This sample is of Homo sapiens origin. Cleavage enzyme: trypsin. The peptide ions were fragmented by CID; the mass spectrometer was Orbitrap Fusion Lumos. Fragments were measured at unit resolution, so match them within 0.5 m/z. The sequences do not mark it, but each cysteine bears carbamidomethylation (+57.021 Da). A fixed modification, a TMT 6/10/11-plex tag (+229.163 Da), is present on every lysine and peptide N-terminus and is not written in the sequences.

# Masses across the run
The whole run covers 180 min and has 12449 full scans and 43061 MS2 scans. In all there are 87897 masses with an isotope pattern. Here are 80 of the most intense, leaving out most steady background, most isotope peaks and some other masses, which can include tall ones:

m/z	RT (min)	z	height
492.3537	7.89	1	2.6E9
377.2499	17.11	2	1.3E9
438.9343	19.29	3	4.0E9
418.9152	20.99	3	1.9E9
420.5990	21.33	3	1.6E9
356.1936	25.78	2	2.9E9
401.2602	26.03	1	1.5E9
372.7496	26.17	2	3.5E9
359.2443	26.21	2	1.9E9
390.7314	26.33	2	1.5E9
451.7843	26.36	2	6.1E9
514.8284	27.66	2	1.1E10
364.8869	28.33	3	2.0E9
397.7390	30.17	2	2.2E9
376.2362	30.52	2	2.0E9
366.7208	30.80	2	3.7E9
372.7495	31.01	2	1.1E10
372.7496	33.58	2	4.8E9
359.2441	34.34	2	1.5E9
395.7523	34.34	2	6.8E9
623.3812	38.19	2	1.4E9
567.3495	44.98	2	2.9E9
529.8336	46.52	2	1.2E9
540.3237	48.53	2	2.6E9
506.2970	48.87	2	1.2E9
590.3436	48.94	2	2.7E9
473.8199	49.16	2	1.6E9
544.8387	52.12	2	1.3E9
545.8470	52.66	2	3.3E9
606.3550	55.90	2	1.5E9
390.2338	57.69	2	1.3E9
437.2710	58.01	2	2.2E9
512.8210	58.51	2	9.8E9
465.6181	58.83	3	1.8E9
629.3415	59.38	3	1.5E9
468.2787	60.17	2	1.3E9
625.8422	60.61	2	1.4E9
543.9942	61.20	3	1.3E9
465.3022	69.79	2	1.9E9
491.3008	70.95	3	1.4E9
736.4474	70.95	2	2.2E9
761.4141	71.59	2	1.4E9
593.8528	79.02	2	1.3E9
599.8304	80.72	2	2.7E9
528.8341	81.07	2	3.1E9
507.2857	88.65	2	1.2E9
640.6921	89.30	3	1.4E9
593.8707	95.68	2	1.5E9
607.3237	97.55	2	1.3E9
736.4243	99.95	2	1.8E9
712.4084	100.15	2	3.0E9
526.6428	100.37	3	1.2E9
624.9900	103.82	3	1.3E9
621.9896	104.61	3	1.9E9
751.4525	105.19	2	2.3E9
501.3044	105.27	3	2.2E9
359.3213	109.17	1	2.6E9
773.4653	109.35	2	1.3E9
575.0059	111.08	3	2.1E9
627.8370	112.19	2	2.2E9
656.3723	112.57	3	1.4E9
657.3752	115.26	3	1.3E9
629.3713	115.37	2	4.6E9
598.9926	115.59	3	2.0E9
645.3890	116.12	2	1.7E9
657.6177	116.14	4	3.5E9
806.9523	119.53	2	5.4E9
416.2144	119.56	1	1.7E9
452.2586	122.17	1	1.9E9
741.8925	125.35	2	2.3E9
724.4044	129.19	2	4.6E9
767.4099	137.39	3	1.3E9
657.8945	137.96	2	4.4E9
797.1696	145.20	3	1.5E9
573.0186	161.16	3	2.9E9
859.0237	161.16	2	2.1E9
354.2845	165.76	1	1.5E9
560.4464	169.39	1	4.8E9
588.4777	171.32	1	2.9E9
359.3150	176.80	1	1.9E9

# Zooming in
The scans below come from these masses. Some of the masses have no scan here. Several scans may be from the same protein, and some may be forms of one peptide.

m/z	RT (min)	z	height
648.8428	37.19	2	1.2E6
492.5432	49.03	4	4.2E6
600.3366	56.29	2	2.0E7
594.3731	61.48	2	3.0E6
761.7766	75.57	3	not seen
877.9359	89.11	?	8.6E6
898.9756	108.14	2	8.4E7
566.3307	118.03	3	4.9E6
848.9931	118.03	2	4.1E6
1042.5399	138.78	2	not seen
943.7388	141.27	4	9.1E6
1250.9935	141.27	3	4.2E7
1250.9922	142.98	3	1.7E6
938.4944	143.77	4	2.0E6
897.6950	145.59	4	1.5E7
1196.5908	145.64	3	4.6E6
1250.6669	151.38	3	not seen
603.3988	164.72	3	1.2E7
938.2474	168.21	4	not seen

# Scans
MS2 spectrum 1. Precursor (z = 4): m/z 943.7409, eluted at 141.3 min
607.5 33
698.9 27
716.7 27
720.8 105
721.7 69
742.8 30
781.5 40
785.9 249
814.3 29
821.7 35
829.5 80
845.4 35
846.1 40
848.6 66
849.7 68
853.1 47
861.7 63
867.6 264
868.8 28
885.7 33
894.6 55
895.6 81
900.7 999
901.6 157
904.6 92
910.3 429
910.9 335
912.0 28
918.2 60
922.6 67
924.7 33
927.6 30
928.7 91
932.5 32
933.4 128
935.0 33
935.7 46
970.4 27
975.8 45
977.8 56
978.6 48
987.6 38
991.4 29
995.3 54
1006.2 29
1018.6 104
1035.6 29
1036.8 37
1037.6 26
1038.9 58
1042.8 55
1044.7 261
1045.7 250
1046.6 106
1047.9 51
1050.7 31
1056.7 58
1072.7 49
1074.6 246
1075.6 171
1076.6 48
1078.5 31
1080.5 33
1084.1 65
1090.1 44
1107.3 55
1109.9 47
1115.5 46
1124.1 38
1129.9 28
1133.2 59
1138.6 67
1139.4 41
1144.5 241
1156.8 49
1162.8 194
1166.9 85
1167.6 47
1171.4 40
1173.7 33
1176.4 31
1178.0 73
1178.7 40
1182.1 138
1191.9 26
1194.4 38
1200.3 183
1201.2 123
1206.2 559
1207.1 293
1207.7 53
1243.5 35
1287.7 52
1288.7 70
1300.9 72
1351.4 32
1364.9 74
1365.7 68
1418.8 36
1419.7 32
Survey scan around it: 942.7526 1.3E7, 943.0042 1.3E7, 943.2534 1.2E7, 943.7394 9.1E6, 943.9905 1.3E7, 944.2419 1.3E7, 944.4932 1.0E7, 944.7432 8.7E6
Peptide matches:
1. LSQTSNVDKEEEAVTIEMNEPVQLTFALR with a sodium ion in place of a proton (+21.982 Da) (unlocalised): 90%
From: Proliferating cell nuclear antigen (PCNA, P12004)
Labelled peaks:
910.3 b12++
1044.7 y9
1074.6 b8
1075.6 b8 13C
848.6 y7
1287.7 y11
1418.8 y12
607.5 y5
1173.7 y10
1419.7 y12 13C

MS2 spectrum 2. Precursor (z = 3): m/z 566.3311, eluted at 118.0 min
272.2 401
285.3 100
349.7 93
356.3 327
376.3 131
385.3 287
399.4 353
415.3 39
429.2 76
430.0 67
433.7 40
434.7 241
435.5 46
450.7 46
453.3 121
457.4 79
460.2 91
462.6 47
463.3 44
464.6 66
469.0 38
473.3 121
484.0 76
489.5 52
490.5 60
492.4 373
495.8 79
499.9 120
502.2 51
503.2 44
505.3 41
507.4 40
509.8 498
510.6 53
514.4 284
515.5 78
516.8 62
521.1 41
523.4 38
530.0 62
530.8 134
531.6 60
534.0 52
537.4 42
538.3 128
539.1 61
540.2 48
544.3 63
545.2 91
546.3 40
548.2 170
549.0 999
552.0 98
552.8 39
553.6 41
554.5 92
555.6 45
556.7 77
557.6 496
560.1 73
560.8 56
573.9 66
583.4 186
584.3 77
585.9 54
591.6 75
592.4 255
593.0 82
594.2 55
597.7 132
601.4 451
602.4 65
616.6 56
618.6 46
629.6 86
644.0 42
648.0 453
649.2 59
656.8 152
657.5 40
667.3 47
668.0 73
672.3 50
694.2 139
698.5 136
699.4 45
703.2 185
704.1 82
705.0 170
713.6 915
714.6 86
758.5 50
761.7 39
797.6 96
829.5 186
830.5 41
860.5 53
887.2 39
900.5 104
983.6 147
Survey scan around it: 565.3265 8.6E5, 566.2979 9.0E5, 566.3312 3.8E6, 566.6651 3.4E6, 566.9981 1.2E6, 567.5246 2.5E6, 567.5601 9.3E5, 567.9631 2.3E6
Peptide matches:
1. VQIQVADLSEIPR: 99%
From: Histone-lysine N-methyltransferase NSD3 (NSD3, Q9BZ95)
Labelled peaks:
549.0 b8++
713.6 b11++
648.0 b10-H2O++
601.4 y5
272.2 y2
492.4 b7++
399.4 b5++
385.3 y3
514.4 y4
592.4 b9++
434.7 b6++
583.4 b9-H2O++ or y5-H2O
829.5 y7
656.8 b10++
983.6 b7
698.5 b4
900.5 y8
797.6 b5
457.4 b2
515.5 y4 13C
602.4 y5 13C
699.4 b4 13C
830.5 y7 13C
415.3 y7++

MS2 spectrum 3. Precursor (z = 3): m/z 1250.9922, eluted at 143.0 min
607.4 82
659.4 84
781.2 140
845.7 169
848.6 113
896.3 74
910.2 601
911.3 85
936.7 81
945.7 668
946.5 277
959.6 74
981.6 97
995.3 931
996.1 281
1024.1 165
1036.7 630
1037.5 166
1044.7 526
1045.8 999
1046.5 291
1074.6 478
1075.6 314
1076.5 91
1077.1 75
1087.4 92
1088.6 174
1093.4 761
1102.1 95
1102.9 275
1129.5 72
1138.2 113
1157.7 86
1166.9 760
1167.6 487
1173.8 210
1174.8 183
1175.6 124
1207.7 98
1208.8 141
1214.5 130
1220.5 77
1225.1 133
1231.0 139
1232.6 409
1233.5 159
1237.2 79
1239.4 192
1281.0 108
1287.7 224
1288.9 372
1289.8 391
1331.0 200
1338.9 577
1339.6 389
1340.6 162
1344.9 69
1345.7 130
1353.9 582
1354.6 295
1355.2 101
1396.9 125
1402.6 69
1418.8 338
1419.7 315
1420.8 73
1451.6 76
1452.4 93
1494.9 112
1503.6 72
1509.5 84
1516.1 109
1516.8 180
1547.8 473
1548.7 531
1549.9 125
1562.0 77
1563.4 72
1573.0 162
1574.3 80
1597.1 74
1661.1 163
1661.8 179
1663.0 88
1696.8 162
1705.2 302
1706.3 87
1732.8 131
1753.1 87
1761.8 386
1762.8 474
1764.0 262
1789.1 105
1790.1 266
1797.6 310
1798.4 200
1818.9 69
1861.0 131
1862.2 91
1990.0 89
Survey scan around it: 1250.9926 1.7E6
Peptide matches:
1. LSQTSNVDKEEEAVTIEMN(+0.98)EPVQLTFALR: 50%
2. LSQTSNVDKEEEAVTIEMNEPVQLTFALR selected as M+1: 15%
3. LSQTSN(+0.98)VDKEEEAVTIEMNEPVQLTFALR: 10%
From: Proliferating cell nuclear antigen (PCNA, P12004), if the peptide is right
Labelled peaks (best match):
1045.8 b15++
995.3 b14++
1166.9 b17++
945.7 b13++
1036.7 b15-H2O++
910.2 b12++
1353.9 b20++
1338.9 y21++
1548.7 y13
1044.7 y9
1074.6 b8
1762.8 y15
1232.6 b18++
1289.8 b19++
1288.9 y11
1075.6 b8 13C
1705.2 y28++
1764.0 y15 13C
845.7 b11++
1573.0 b24++
1696.8 b26++
781.2 b10++
1549.9 y13 13C
1396.9 y22++
848.6 y7
1516.1 b23++
1789.1 b28++
1102.1 b16++
1452.4 b22++
1157.7 b17-H2O++
659.4 b4
607.4 y5
959.6 b7
1597.1 y26++
1503.6 y24++
1818.9 b12

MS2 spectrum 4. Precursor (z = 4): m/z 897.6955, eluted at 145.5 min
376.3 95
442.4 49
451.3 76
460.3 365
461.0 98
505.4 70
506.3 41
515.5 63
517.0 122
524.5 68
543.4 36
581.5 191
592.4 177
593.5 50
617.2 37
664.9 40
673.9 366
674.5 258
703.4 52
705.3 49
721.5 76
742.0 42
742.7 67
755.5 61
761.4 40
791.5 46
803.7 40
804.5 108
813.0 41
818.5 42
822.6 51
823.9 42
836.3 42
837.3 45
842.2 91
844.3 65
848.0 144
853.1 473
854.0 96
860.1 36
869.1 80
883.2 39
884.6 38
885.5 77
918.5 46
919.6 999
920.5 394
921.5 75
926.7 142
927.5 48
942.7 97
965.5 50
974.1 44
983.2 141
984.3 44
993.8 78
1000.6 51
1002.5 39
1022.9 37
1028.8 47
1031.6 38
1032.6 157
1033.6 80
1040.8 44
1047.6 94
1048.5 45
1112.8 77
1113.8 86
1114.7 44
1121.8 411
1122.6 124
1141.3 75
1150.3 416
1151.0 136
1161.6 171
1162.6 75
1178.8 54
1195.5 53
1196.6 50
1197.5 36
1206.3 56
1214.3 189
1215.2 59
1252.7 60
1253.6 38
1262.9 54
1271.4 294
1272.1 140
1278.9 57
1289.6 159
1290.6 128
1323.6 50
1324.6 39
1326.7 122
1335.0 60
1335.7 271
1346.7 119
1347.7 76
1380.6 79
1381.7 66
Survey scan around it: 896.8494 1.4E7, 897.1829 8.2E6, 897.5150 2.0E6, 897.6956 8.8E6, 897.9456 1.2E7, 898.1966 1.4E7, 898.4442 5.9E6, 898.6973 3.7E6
Peptide matches:
1. VLTCTDLEQGPNFFLDFENAQPTESEK: 99%
From: CYFIP-related Rac1 interactor B (CYRIB, Q9NUQ9)
Labelled peaks:
919.6 y6 or b6
853.1 b13++
1150.3 y18++
1121.8 y17++
673.9 b10++
460.3 y6++ or b6++
1271.4 b20++
581.5 b8++
1214.3 y19++
592.4 y3
1161.6 b8
1289.6 b9
1032.6 b7
926.7 b14++
983.2 b15++
1290.6 b9 13C
517.0 b7++
1346.7 b10
804.5 b5
942.7 y14++
376.3 y1
1047.6 y7
1033.6 b7 13C
869.1 y13++
1347.7 b10 13C
721.5 y4
1162.6 b8 13C
505.4 y2
822.6 y5
593.5 y3 13C
442.4 b2
1048.5 y7 13C
543.4 b3

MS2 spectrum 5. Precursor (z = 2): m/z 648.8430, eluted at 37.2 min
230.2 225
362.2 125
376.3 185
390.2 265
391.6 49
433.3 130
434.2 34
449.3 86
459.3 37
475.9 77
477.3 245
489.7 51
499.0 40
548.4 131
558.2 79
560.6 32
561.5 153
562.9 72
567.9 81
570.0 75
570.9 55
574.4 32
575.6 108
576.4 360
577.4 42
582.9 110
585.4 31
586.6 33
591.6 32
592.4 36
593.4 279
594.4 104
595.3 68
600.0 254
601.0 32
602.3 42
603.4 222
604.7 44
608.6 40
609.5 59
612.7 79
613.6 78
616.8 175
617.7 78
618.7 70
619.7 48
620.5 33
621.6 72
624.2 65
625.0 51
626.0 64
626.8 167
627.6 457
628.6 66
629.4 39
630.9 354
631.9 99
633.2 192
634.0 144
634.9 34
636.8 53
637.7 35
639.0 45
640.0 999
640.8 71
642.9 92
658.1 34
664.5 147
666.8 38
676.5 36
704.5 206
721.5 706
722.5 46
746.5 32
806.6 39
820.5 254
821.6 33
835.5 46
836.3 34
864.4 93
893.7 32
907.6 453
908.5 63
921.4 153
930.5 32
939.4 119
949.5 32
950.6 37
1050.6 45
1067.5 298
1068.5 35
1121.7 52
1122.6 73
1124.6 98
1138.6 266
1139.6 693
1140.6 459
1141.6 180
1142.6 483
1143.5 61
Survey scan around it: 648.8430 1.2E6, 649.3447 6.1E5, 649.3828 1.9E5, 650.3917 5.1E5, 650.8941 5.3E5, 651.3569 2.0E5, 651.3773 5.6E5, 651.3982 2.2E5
Peptide matches:
1. CSVGACGK: 99%
From: Histone-lysine N-methyltransferase NSD3 (NSD3, Q9BZ95)
Labelled peaks:
640.0 p-H2O++
721.5 y5
907.6 y7
576.4 b3
593.4 y3
390.2 b1
820.5 y6
477.3 b2
704.5 b5
376.3 y1
921.4 b7
664.5 y4
548.4 a3
433.3 y2
362.2 a1
594.4 y3 13C
864.4 b6
449.3 a2
558.2 b3-H2O
908.5 y7 13C
722.5 y5 13C
577.4 b3 13C
459.3 b2-H2O
434.2 y2 13C
821.6 y6 13C

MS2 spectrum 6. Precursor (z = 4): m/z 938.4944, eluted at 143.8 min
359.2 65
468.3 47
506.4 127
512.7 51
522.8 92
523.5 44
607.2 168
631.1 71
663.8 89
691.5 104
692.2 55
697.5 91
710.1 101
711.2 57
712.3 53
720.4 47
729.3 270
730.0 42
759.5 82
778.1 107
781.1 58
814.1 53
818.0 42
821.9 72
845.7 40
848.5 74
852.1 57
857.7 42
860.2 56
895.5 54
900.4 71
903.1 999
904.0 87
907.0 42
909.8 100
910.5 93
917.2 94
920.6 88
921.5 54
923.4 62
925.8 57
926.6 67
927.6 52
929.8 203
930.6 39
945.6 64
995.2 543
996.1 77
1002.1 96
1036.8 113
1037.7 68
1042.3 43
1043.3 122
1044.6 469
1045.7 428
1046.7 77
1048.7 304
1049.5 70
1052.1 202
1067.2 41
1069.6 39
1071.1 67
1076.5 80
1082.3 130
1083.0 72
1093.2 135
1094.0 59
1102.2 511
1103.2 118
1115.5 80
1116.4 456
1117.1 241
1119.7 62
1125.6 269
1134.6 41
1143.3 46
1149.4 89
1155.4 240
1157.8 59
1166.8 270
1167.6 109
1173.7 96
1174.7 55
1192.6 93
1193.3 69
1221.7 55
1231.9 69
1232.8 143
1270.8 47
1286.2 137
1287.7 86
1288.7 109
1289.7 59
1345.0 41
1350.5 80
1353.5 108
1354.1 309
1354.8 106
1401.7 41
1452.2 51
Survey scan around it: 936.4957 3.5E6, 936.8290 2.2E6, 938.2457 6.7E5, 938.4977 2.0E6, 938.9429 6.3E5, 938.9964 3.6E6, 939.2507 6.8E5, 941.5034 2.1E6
Against scan 1, this peptide measures about 20.99 Da lighter. The peaks in common include scan 1's y5, y7, y9 and y10.
Peptide matches:
1. LSQTSNVDKEEEAVTIEMN(+0.98)EPVQLTFALR: 70%
2. LSQTSN(+0.98)VDKEEEAVTIEMNEPVQLTFALR: 5%
3. LSQ(+0.98)TSNVDKEEEAVTIEMNEPVQLTFALR: 5%
4. LSQTSNVDKEEEAVTIEMNEPVQLTFALR selected as M+1: 5%
From: Proliferating cell nuclear antigen (PCNA, P12004)
Labelled peaks (best match):
995.2 b14++
1102.2 b16++
1044.6 y9
1354.1 b20++
1166.8 b17++
607.2 y5
1093.2 b16-H2O++
506.4 y4
1036.8 b15-H2O++
1288.7 y11
1173.7 y10
522.8 y9++
848.5 y7
359.2 y3
1174.7 y10 13C
1270.8 y11-H2O
720.4 y6
1401.7 y12-H2O

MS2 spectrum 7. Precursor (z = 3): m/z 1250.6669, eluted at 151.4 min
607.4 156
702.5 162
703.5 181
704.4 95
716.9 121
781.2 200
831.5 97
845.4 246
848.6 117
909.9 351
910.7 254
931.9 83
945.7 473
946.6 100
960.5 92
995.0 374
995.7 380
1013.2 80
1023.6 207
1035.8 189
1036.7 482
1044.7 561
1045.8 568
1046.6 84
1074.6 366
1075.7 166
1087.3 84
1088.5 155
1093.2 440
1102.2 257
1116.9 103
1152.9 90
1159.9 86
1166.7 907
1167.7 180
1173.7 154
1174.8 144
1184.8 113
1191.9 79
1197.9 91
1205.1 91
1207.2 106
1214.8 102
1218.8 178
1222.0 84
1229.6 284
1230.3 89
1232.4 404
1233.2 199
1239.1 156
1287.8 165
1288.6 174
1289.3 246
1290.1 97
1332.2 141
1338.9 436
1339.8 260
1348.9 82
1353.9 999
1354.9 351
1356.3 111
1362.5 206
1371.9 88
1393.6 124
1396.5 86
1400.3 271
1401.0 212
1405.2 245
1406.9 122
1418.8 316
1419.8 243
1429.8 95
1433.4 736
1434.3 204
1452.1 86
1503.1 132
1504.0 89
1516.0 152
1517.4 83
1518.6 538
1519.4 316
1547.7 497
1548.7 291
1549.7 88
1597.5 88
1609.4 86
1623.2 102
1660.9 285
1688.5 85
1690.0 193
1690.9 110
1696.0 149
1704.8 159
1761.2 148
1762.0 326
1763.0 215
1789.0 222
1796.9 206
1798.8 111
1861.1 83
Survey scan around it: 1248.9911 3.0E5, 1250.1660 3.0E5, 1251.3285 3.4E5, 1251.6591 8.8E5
Compared with scan 1, this peptide measures about 21.96 Da lighter. The peaks in common include that scan's b8, b12++, y5, y7, y9, y10, y11 and y12.
Peptide matches:
1. LSQTSNVDKEEEAVTIEMNEPVQLTFALR: 90%
From: Proliferating cell nuclear antigen (PCNA, P12004)
Labelled peaks:
1353.9 b20++
1166.7 b17++
1045.8 b15++
1044.7 y9
1547.7 y13
1036.7 b15-H2O++
945.7 b13++
1093.2 b16-H2O++
1338.9 y21++
1232.4 b18++
995.0 b14++
1074.6 b8
909.9 b12++
1762.0 y15
1418.8 y12
1548.7 y13 13C
1660.9 y14 or y27++
1102.2 b16++
1289.3 b19++
845.4 b11++
1419.8 y12 13C
1763.0 y15 13C
781.2 b10++
1690.0 b11
1075.7 b8 13C
1287.8 y11
702.5 y6-H2O
1704.8 y28++
607.4 y5
1173.7 y10
1516.0 b23++
1174.8 y10 13C
1503.1 y24++
848.6 y7
1690.9 b11 13C
1623.2 b25++
1396.5 y22++
1452.1 b22++
1861.1 y16

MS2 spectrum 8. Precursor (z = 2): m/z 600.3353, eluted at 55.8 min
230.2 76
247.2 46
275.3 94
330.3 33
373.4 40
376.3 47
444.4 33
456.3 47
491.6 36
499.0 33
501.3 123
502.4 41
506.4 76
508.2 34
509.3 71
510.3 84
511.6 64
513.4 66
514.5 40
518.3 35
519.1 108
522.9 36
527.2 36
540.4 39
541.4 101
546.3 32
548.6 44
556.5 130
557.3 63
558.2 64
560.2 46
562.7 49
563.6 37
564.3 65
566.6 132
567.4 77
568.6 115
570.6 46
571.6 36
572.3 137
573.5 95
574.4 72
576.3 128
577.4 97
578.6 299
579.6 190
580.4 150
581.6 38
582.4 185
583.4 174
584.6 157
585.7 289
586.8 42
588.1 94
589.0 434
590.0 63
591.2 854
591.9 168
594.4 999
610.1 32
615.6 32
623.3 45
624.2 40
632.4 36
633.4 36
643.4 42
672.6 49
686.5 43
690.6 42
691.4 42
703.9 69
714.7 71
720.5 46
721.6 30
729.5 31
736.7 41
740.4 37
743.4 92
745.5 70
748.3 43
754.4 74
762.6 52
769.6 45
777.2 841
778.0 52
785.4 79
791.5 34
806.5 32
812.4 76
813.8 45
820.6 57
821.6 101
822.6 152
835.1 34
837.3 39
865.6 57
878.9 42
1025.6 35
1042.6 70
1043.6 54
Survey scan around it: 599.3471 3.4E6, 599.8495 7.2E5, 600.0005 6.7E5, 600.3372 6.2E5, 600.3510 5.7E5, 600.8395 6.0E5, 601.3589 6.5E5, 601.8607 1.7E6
Peptide matches: unassigned

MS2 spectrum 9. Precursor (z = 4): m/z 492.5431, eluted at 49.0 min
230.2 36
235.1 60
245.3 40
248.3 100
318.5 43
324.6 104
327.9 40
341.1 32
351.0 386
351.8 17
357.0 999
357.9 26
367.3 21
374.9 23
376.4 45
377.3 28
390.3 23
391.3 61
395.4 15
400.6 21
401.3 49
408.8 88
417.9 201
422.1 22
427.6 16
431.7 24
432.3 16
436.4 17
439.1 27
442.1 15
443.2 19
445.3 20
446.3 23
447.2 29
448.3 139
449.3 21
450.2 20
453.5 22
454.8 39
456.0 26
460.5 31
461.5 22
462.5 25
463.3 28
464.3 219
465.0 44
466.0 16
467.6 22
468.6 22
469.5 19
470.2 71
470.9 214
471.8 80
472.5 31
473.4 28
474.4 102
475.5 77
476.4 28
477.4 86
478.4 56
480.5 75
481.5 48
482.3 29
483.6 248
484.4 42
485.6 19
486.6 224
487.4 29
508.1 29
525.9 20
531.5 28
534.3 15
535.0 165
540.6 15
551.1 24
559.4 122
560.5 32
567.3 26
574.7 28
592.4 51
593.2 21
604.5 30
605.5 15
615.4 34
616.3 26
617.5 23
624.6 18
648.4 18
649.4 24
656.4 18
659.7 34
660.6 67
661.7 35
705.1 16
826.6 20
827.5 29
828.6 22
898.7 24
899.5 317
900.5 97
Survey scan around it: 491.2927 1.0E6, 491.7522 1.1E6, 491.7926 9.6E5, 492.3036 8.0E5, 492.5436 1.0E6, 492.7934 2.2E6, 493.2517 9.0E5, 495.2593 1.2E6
Peptide matches:
1. SELPQDPHTKK: 99%
From: Serine/threonine-protein phosphatase 2A 56 kDa regulatory subunit gamma isoform (PPP2R5C, Q13362)
Labelled peaks:
357.0 y5+++
351.0 y5-H2O+++
899.5 b6
486.6 y4++
417.9 y3++
535.0 y5++
559.4 b3
900.5 b6 13C
376.4 y1
560.5 b3 13C
446.3 b2

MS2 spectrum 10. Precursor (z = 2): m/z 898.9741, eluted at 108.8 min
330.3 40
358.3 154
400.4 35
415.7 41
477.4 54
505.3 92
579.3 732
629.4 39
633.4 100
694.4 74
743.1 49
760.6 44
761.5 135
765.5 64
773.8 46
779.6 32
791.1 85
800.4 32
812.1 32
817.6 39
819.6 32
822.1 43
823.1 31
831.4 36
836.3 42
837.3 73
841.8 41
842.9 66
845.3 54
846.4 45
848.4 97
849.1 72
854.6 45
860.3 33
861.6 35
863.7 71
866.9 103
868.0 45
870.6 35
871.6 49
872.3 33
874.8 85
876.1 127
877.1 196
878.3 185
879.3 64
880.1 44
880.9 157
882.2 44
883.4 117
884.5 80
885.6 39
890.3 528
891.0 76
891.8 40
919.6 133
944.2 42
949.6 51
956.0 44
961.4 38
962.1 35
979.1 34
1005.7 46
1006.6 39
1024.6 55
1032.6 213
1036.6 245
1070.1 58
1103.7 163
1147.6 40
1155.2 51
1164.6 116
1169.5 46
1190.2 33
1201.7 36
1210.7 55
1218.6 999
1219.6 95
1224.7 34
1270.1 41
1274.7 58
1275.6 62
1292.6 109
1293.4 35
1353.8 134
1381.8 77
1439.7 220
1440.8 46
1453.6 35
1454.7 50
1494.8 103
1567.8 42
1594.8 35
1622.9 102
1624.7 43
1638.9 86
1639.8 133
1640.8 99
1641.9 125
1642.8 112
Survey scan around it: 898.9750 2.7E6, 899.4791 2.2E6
Peptide matches:
1. QFQQSALADYIQR: 99%
From: Protein Shroom3 (SHROOM3, Q8TF72)
Labelled peaks:
1218.6 b9
579.3 y4
890.3 p-H2O++
1036.6 y9
1439.7 y12
1032.6 b7
1103.7 b8
358.3 b1
761.5 b4
1353.8 a10
919.6 b6
1164.6 y10
1292.6 y11
1494.8 b11
1622.9 b12
633.4 b3
848.4 b5
1219.6 b9 13C
505.3 b2
1381.8 b10
694.4 y5
765.5 y6
1275.6 y11-NH3
1274.7 y11-H2O
477.4 a2
949.6 y8
1440.8 y12 13C
330.3 a1
1147.6 y10-NH3
831.4 b5-NH3
1201.7 b9-NH3
1293.4 y11 13C

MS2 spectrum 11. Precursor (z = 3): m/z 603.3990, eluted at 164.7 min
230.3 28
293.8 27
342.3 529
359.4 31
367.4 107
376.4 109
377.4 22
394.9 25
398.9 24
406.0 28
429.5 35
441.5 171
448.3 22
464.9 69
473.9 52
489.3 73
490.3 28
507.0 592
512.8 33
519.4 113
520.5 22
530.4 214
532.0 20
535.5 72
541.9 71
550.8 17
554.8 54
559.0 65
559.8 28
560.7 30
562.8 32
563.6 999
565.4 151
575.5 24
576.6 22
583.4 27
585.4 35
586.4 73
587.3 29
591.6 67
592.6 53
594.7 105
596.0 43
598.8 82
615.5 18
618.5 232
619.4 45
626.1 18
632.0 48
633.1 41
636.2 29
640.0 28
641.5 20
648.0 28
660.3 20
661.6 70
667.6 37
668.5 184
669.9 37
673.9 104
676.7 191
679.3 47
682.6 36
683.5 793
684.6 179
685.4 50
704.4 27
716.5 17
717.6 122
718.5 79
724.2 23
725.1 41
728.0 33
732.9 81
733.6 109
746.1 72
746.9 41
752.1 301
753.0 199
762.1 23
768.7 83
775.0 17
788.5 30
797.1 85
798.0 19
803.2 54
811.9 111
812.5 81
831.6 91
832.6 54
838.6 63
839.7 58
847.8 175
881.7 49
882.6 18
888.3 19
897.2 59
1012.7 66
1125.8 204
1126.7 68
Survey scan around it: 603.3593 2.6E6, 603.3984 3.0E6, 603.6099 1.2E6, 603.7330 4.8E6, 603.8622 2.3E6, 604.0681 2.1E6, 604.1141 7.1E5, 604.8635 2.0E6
Peptide matches:
1. ILGLLAAMLPPLK: 99%
From: Zinc finger ZZ-type and EF-hand domain-containing protein 1 (ZZEF1, O43149)
Labelled peaks:
563.6 b9++
683.5 y4
507.0 b8++
342.3 y4++
1125.8 b9
684.6 y4 13C
441.5 b7++
733.6 y12++
376.4 y1
489.3 y2
586.4 y3
535.5 y8++
1126.7 b9 13C
1012.7 b8
881.7 b7
587.3 y3 13C
490.3 y2 13C
377.4 y1 13C
882.6 b7 13C

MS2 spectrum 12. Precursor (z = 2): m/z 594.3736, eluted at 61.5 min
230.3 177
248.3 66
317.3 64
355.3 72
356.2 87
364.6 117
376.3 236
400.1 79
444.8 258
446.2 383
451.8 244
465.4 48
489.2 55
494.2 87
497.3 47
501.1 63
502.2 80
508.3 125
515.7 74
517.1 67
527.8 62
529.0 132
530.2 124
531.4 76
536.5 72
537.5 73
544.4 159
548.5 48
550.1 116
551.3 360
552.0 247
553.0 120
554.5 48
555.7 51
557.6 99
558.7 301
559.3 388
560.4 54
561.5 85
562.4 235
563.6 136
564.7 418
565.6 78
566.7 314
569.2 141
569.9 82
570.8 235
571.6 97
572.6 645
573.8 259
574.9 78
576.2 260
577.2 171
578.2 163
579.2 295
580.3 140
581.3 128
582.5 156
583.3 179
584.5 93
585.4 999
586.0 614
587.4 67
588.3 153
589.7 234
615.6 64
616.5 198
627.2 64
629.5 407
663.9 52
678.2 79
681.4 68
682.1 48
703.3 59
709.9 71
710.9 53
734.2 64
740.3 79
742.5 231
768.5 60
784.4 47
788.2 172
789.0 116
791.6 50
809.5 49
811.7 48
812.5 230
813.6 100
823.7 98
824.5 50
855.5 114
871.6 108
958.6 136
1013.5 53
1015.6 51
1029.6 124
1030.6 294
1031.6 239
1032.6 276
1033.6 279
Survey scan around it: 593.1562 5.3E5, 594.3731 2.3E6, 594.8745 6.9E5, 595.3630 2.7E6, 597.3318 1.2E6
Peptide matches:
1. SELGPVK: 90%
From: Xylosyltransferase 2 (XYLT2, Q9H1B5)
Labelled peaks:
585.4 p-H2O++
629.5 y4
559.3 b3
446.2 b2
376.3 y1
742.5 y5
812.5 b6
616.5 b4
871.6 y6
813.6 b6 13C
317.3 b1
560.4 b3 13C

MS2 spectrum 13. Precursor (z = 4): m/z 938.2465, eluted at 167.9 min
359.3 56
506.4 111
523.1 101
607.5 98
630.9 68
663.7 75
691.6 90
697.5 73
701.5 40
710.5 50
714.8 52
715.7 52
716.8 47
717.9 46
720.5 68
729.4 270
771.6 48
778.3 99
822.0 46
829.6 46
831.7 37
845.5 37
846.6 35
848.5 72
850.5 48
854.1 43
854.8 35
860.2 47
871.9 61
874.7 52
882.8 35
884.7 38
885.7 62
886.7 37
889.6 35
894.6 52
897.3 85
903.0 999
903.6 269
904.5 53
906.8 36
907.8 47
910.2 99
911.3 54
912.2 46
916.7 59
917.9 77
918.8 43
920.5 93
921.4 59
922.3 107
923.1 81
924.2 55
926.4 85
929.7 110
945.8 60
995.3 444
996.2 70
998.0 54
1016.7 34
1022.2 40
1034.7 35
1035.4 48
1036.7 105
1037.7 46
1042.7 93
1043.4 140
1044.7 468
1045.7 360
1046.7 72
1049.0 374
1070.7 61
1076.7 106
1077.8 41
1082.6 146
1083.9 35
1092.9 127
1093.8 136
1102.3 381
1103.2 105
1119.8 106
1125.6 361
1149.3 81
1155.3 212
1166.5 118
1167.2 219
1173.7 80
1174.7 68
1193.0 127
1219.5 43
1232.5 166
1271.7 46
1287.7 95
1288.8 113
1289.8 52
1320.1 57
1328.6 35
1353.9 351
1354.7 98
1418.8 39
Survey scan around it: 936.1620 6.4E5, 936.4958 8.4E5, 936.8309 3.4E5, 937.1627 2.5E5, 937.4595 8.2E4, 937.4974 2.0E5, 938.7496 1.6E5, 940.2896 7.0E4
The same neutral mass as scan 7, in a different charge state, but 17 min later. The peaks in common include that scan's b18++, b20++, y5, y7, y9, y10, y11 and y12.
Peptide matches:
1. LSQTSNVDKEEEAVTIEMNEPVQLTFALR: 99%
From: Proliferating cell nuclear antigen (PCNA, P12004)
Labelled peaks:
1044.7 y9
995.3 b14++
1102.3 b16++
1353.9 b20++
729.4 b5-NH3
1232.5 b18++
1166.5 b17++
506.4 y4
1036.7 b15-H2O++
523.1 y9++
910.2 b12++
607.5 y5
1287.7 y11
1173.7 y10
848.5 y7
720.5 y6
1174.7 y10 13C
359.3 y3
1418.8 y12

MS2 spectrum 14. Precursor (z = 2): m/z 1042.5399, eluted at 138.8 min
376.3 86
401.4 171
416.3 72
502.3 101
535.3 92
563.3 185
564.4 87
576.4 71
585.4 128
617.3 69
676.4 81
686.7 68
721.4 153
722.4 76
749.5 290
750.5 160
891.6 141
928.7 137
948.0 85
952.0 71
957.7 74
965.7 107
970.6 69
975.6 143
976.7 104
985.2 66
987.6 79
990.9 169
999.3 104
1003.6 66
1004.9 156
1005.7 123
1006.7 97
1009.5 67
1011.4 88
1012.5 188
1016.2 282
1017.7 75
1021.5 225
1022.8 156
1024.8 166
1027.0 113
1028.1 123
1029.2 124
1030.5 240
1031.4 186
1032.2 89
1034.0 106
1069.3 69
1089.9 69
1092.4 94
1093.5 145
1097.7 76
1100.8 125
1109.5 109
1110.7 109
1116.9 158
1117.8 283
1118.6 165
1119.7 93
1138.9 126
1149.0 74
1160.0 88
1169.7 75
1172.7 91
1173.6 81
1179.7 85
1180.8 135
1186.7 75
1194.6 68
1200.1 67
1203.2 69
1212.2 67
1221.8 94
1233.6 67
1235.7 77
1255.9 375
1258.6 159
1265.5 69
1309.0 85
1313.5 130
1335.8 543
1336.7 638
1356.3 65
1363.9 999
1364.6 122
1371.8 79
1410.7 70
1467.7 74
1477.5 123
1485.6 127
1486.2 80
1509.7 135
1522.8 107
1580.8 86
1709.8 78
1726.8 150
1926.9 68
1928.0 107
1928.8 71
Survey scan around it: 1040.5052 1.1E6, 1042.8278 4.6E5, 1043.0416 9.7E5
Peptide matches:
1. EGFWPEAFSEVAEK: 90%
From: Probable RNA-binding protein EIF1AD (EIF1AD, Q8N9N8)
Labelled peaks:
1335.8 y10
749.5 b4
563.3 b3
750.5 b4 13C
721.4 a4
975.6 b6
891.6 y6
1109.5 y8
976.7 b6 13C
535.3 a3
564.4 b3 13C
376.3 y1
416.3 b2
576.4 y3

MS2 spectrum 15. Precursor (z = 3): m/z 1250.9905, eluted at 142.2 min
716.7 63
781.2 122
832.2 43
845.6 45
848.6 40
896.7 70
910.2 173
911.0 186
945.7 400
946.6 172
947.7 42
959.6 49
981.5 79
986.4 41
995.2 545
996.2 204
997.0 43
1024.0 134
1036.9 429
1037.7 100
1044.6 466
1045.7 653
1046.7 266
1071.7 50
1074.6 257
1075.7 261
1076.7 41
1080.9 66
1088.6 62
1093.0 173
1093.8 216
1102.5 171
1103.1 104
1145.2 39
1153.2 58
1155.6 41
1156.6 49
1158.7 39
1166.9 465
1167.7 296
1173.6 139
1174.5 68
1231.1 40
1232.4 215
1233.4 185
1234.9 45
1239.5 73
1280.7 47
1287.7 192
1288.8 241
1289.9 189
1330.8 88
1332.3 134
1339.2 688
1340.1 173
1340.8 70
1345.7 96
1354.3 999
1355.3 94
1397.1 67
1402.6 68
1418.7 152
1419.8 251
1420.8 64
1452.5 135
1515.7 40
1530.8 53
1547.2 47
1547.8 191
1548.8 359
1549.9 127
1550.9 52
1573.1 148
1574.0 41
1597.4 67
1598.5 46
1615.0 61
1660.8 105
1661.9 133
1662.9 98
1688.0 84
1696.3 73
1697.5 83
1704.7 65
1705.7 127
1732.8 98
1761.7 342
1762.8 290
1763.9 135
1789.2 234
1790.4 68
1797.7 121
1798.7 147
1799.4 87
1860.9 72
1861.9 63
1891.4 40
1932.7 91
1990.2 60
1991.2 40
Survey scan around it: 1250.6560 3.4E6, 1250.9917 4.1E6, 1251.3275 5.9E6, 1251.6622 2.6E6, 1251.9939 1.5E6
Relative to scan 7, this peptide measures about 0.97 Da heavier. Recurring here: that scan's b17++, b18++, b20++, b22++, y7, y9, y10 and y21++.
Peptide matches:
1. LSQTSNVDKEEEAVTIEMN(+0.98)EPVQLTFALR: 75%
From: Proliferating cell nuclear antigen (PCNA, P12004), if the peptide is right
Labelled peaks:
1354.3 b20++
1339.2 y21++
1045.7 b15++
995.2 b14++
1044.6 y9
1166.9 b17++
945.7 b13++
1548.8 y13
1074.6 b8
1419.8 y12
1288.8 y11
1789.2 b28++
1232.4 b18++
910.2 b12++
1573.1 b24++
1173.6 y10
1452.5 b22++
1661.9 y14
1549.9 y13 13C
781.2 b10++
1732.8 b27++
1662.9 y14 13C
1688.0 b26-H2O++
1174.5 y10 13C
1597.4 y26++
1420.8 y12 13C
1530.8 y13-H2O
1156.6 y10-NH3
959.6 b7
1280.7 b19-H2O++
845.6 b11++
1155.6 y10-H2O
848.6 y7

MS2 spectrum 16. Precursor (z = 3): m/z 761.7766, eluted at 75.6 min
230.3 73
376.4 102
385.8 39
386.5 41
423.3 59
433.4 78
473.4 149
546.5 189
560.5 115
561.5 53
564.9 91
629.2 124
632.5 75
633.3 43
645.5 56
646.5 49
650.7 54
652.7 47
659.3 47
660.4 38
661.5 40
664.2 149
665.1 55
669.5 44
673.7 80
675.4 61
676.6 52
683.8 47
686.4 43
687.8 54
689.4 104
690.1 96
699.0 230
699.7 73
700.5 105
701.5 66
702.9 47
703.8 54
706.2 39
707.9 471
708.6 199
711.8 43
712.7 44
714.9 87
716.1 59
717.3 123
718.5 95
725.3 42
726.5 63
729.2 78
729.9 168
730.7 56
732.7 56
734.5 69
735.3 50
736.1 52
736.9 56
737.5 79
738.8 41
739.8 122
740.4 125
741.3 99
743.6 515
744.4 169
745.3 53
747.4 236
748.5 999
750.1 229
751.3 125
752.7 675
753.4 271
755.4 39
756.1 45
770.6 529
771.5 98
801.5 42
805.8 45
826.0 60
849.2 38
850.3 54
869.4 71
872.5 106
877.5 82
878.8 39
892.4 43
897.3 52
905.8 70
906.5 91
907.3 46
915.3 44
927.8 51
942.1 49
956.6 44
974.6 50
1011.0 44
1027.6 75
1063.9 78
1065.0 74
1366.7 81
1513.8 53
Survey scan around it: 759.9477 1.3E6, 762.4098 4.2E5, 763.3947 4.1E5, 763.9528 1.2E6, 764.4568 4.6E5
Peptide matches:
1. EKEPGEQASVPLSPK: 99%
From: Huntingtin (HTT, P42858)
Labelled peaks:
748.5 b10-H2O++
752.7 y5-H2O
770.6 y5
707.9 b9++
699.0 b9-H2O++
473.4 y2
664.2 b8++
629.2 b7++
560.5 y3
376.4 y1
771.5 y5 13C
906.5 b13++
564.9 b6++
673.7 y4
1027.6 y8
1513.8 b10
561.5 y3 13C
956.6 y7

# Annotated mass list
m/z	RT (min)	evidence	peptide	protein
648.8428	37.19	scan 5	CSVGACGK	NSD3
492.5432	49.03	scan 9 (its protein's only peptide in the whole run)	SELPQDPHTKK	PPP2R5C (rests on one peptide)
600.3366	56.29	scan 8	unknown	-
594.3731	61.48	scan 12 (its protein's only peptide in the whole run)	SELGPVK	XYLT2 (rests on one peptide)
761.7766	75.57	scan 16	EKEPGEQASVPLSPK	HTT
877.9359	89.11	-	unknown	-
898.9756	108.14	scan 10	QFQQSALADYIQR	SHROOM3
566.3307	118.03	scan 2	VQIQVADLSEIPR	NSD3
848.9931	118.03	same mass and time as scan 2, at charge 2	VQIQVADLSEIPR	NSD3
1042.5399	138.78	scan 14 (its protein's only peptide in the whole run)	EGFWPEAFSEVAEK	EIF1AD (rests on one peptide)
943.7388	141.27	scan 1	LSQTSNVDKEEEAVTIEMNEPVQLTFALR + a sodium ion in place of a proton (+21.982 Da) (site open)	PCNA
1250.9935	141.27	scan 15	LSQTSNVDKEEEAVTIEMN(+0.98)EPVQLTFALR (uncertain)	PCNA, if the peptide is right
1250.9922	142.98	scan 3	LSQTSNVDKEEEAVTIEMN(+0.98)EPVQLTFALR (only a guess)	PCNA, if the peptide is right
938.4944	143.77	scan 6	LSQTSNVDKEEEAVTIEMN(+0.98)EPVQLTFALR (modification uncertain)	PCNA
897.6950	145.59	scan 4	VLTCTDLEQGPNFFLDFENAQPTESEK	CYRIB
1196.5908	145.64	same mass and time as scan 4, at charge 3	VLTCTDLEQGPNFFLDFENAQPTESEK	CYRIB
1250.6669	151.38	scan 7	LSQTSNVDKEEEAVTIEMNEPVQLTFALR	PCNA
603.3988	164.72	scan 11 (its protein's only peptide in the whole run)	ILGLLAAMLPPLK	ZZEF1 (rests on one peptide)
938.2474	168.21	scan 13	LSQTSNVDKEEEAVTIEMNEPVQLTFALR	PCNA

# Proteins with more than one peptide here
- Scans 2 and 5: 2 peptides of Histone-lysine N-methyltransferase NSD3 (NSD3, Q9BZ95). These scans cover residues 765-772 and 1085-1097 of its 1437 residues.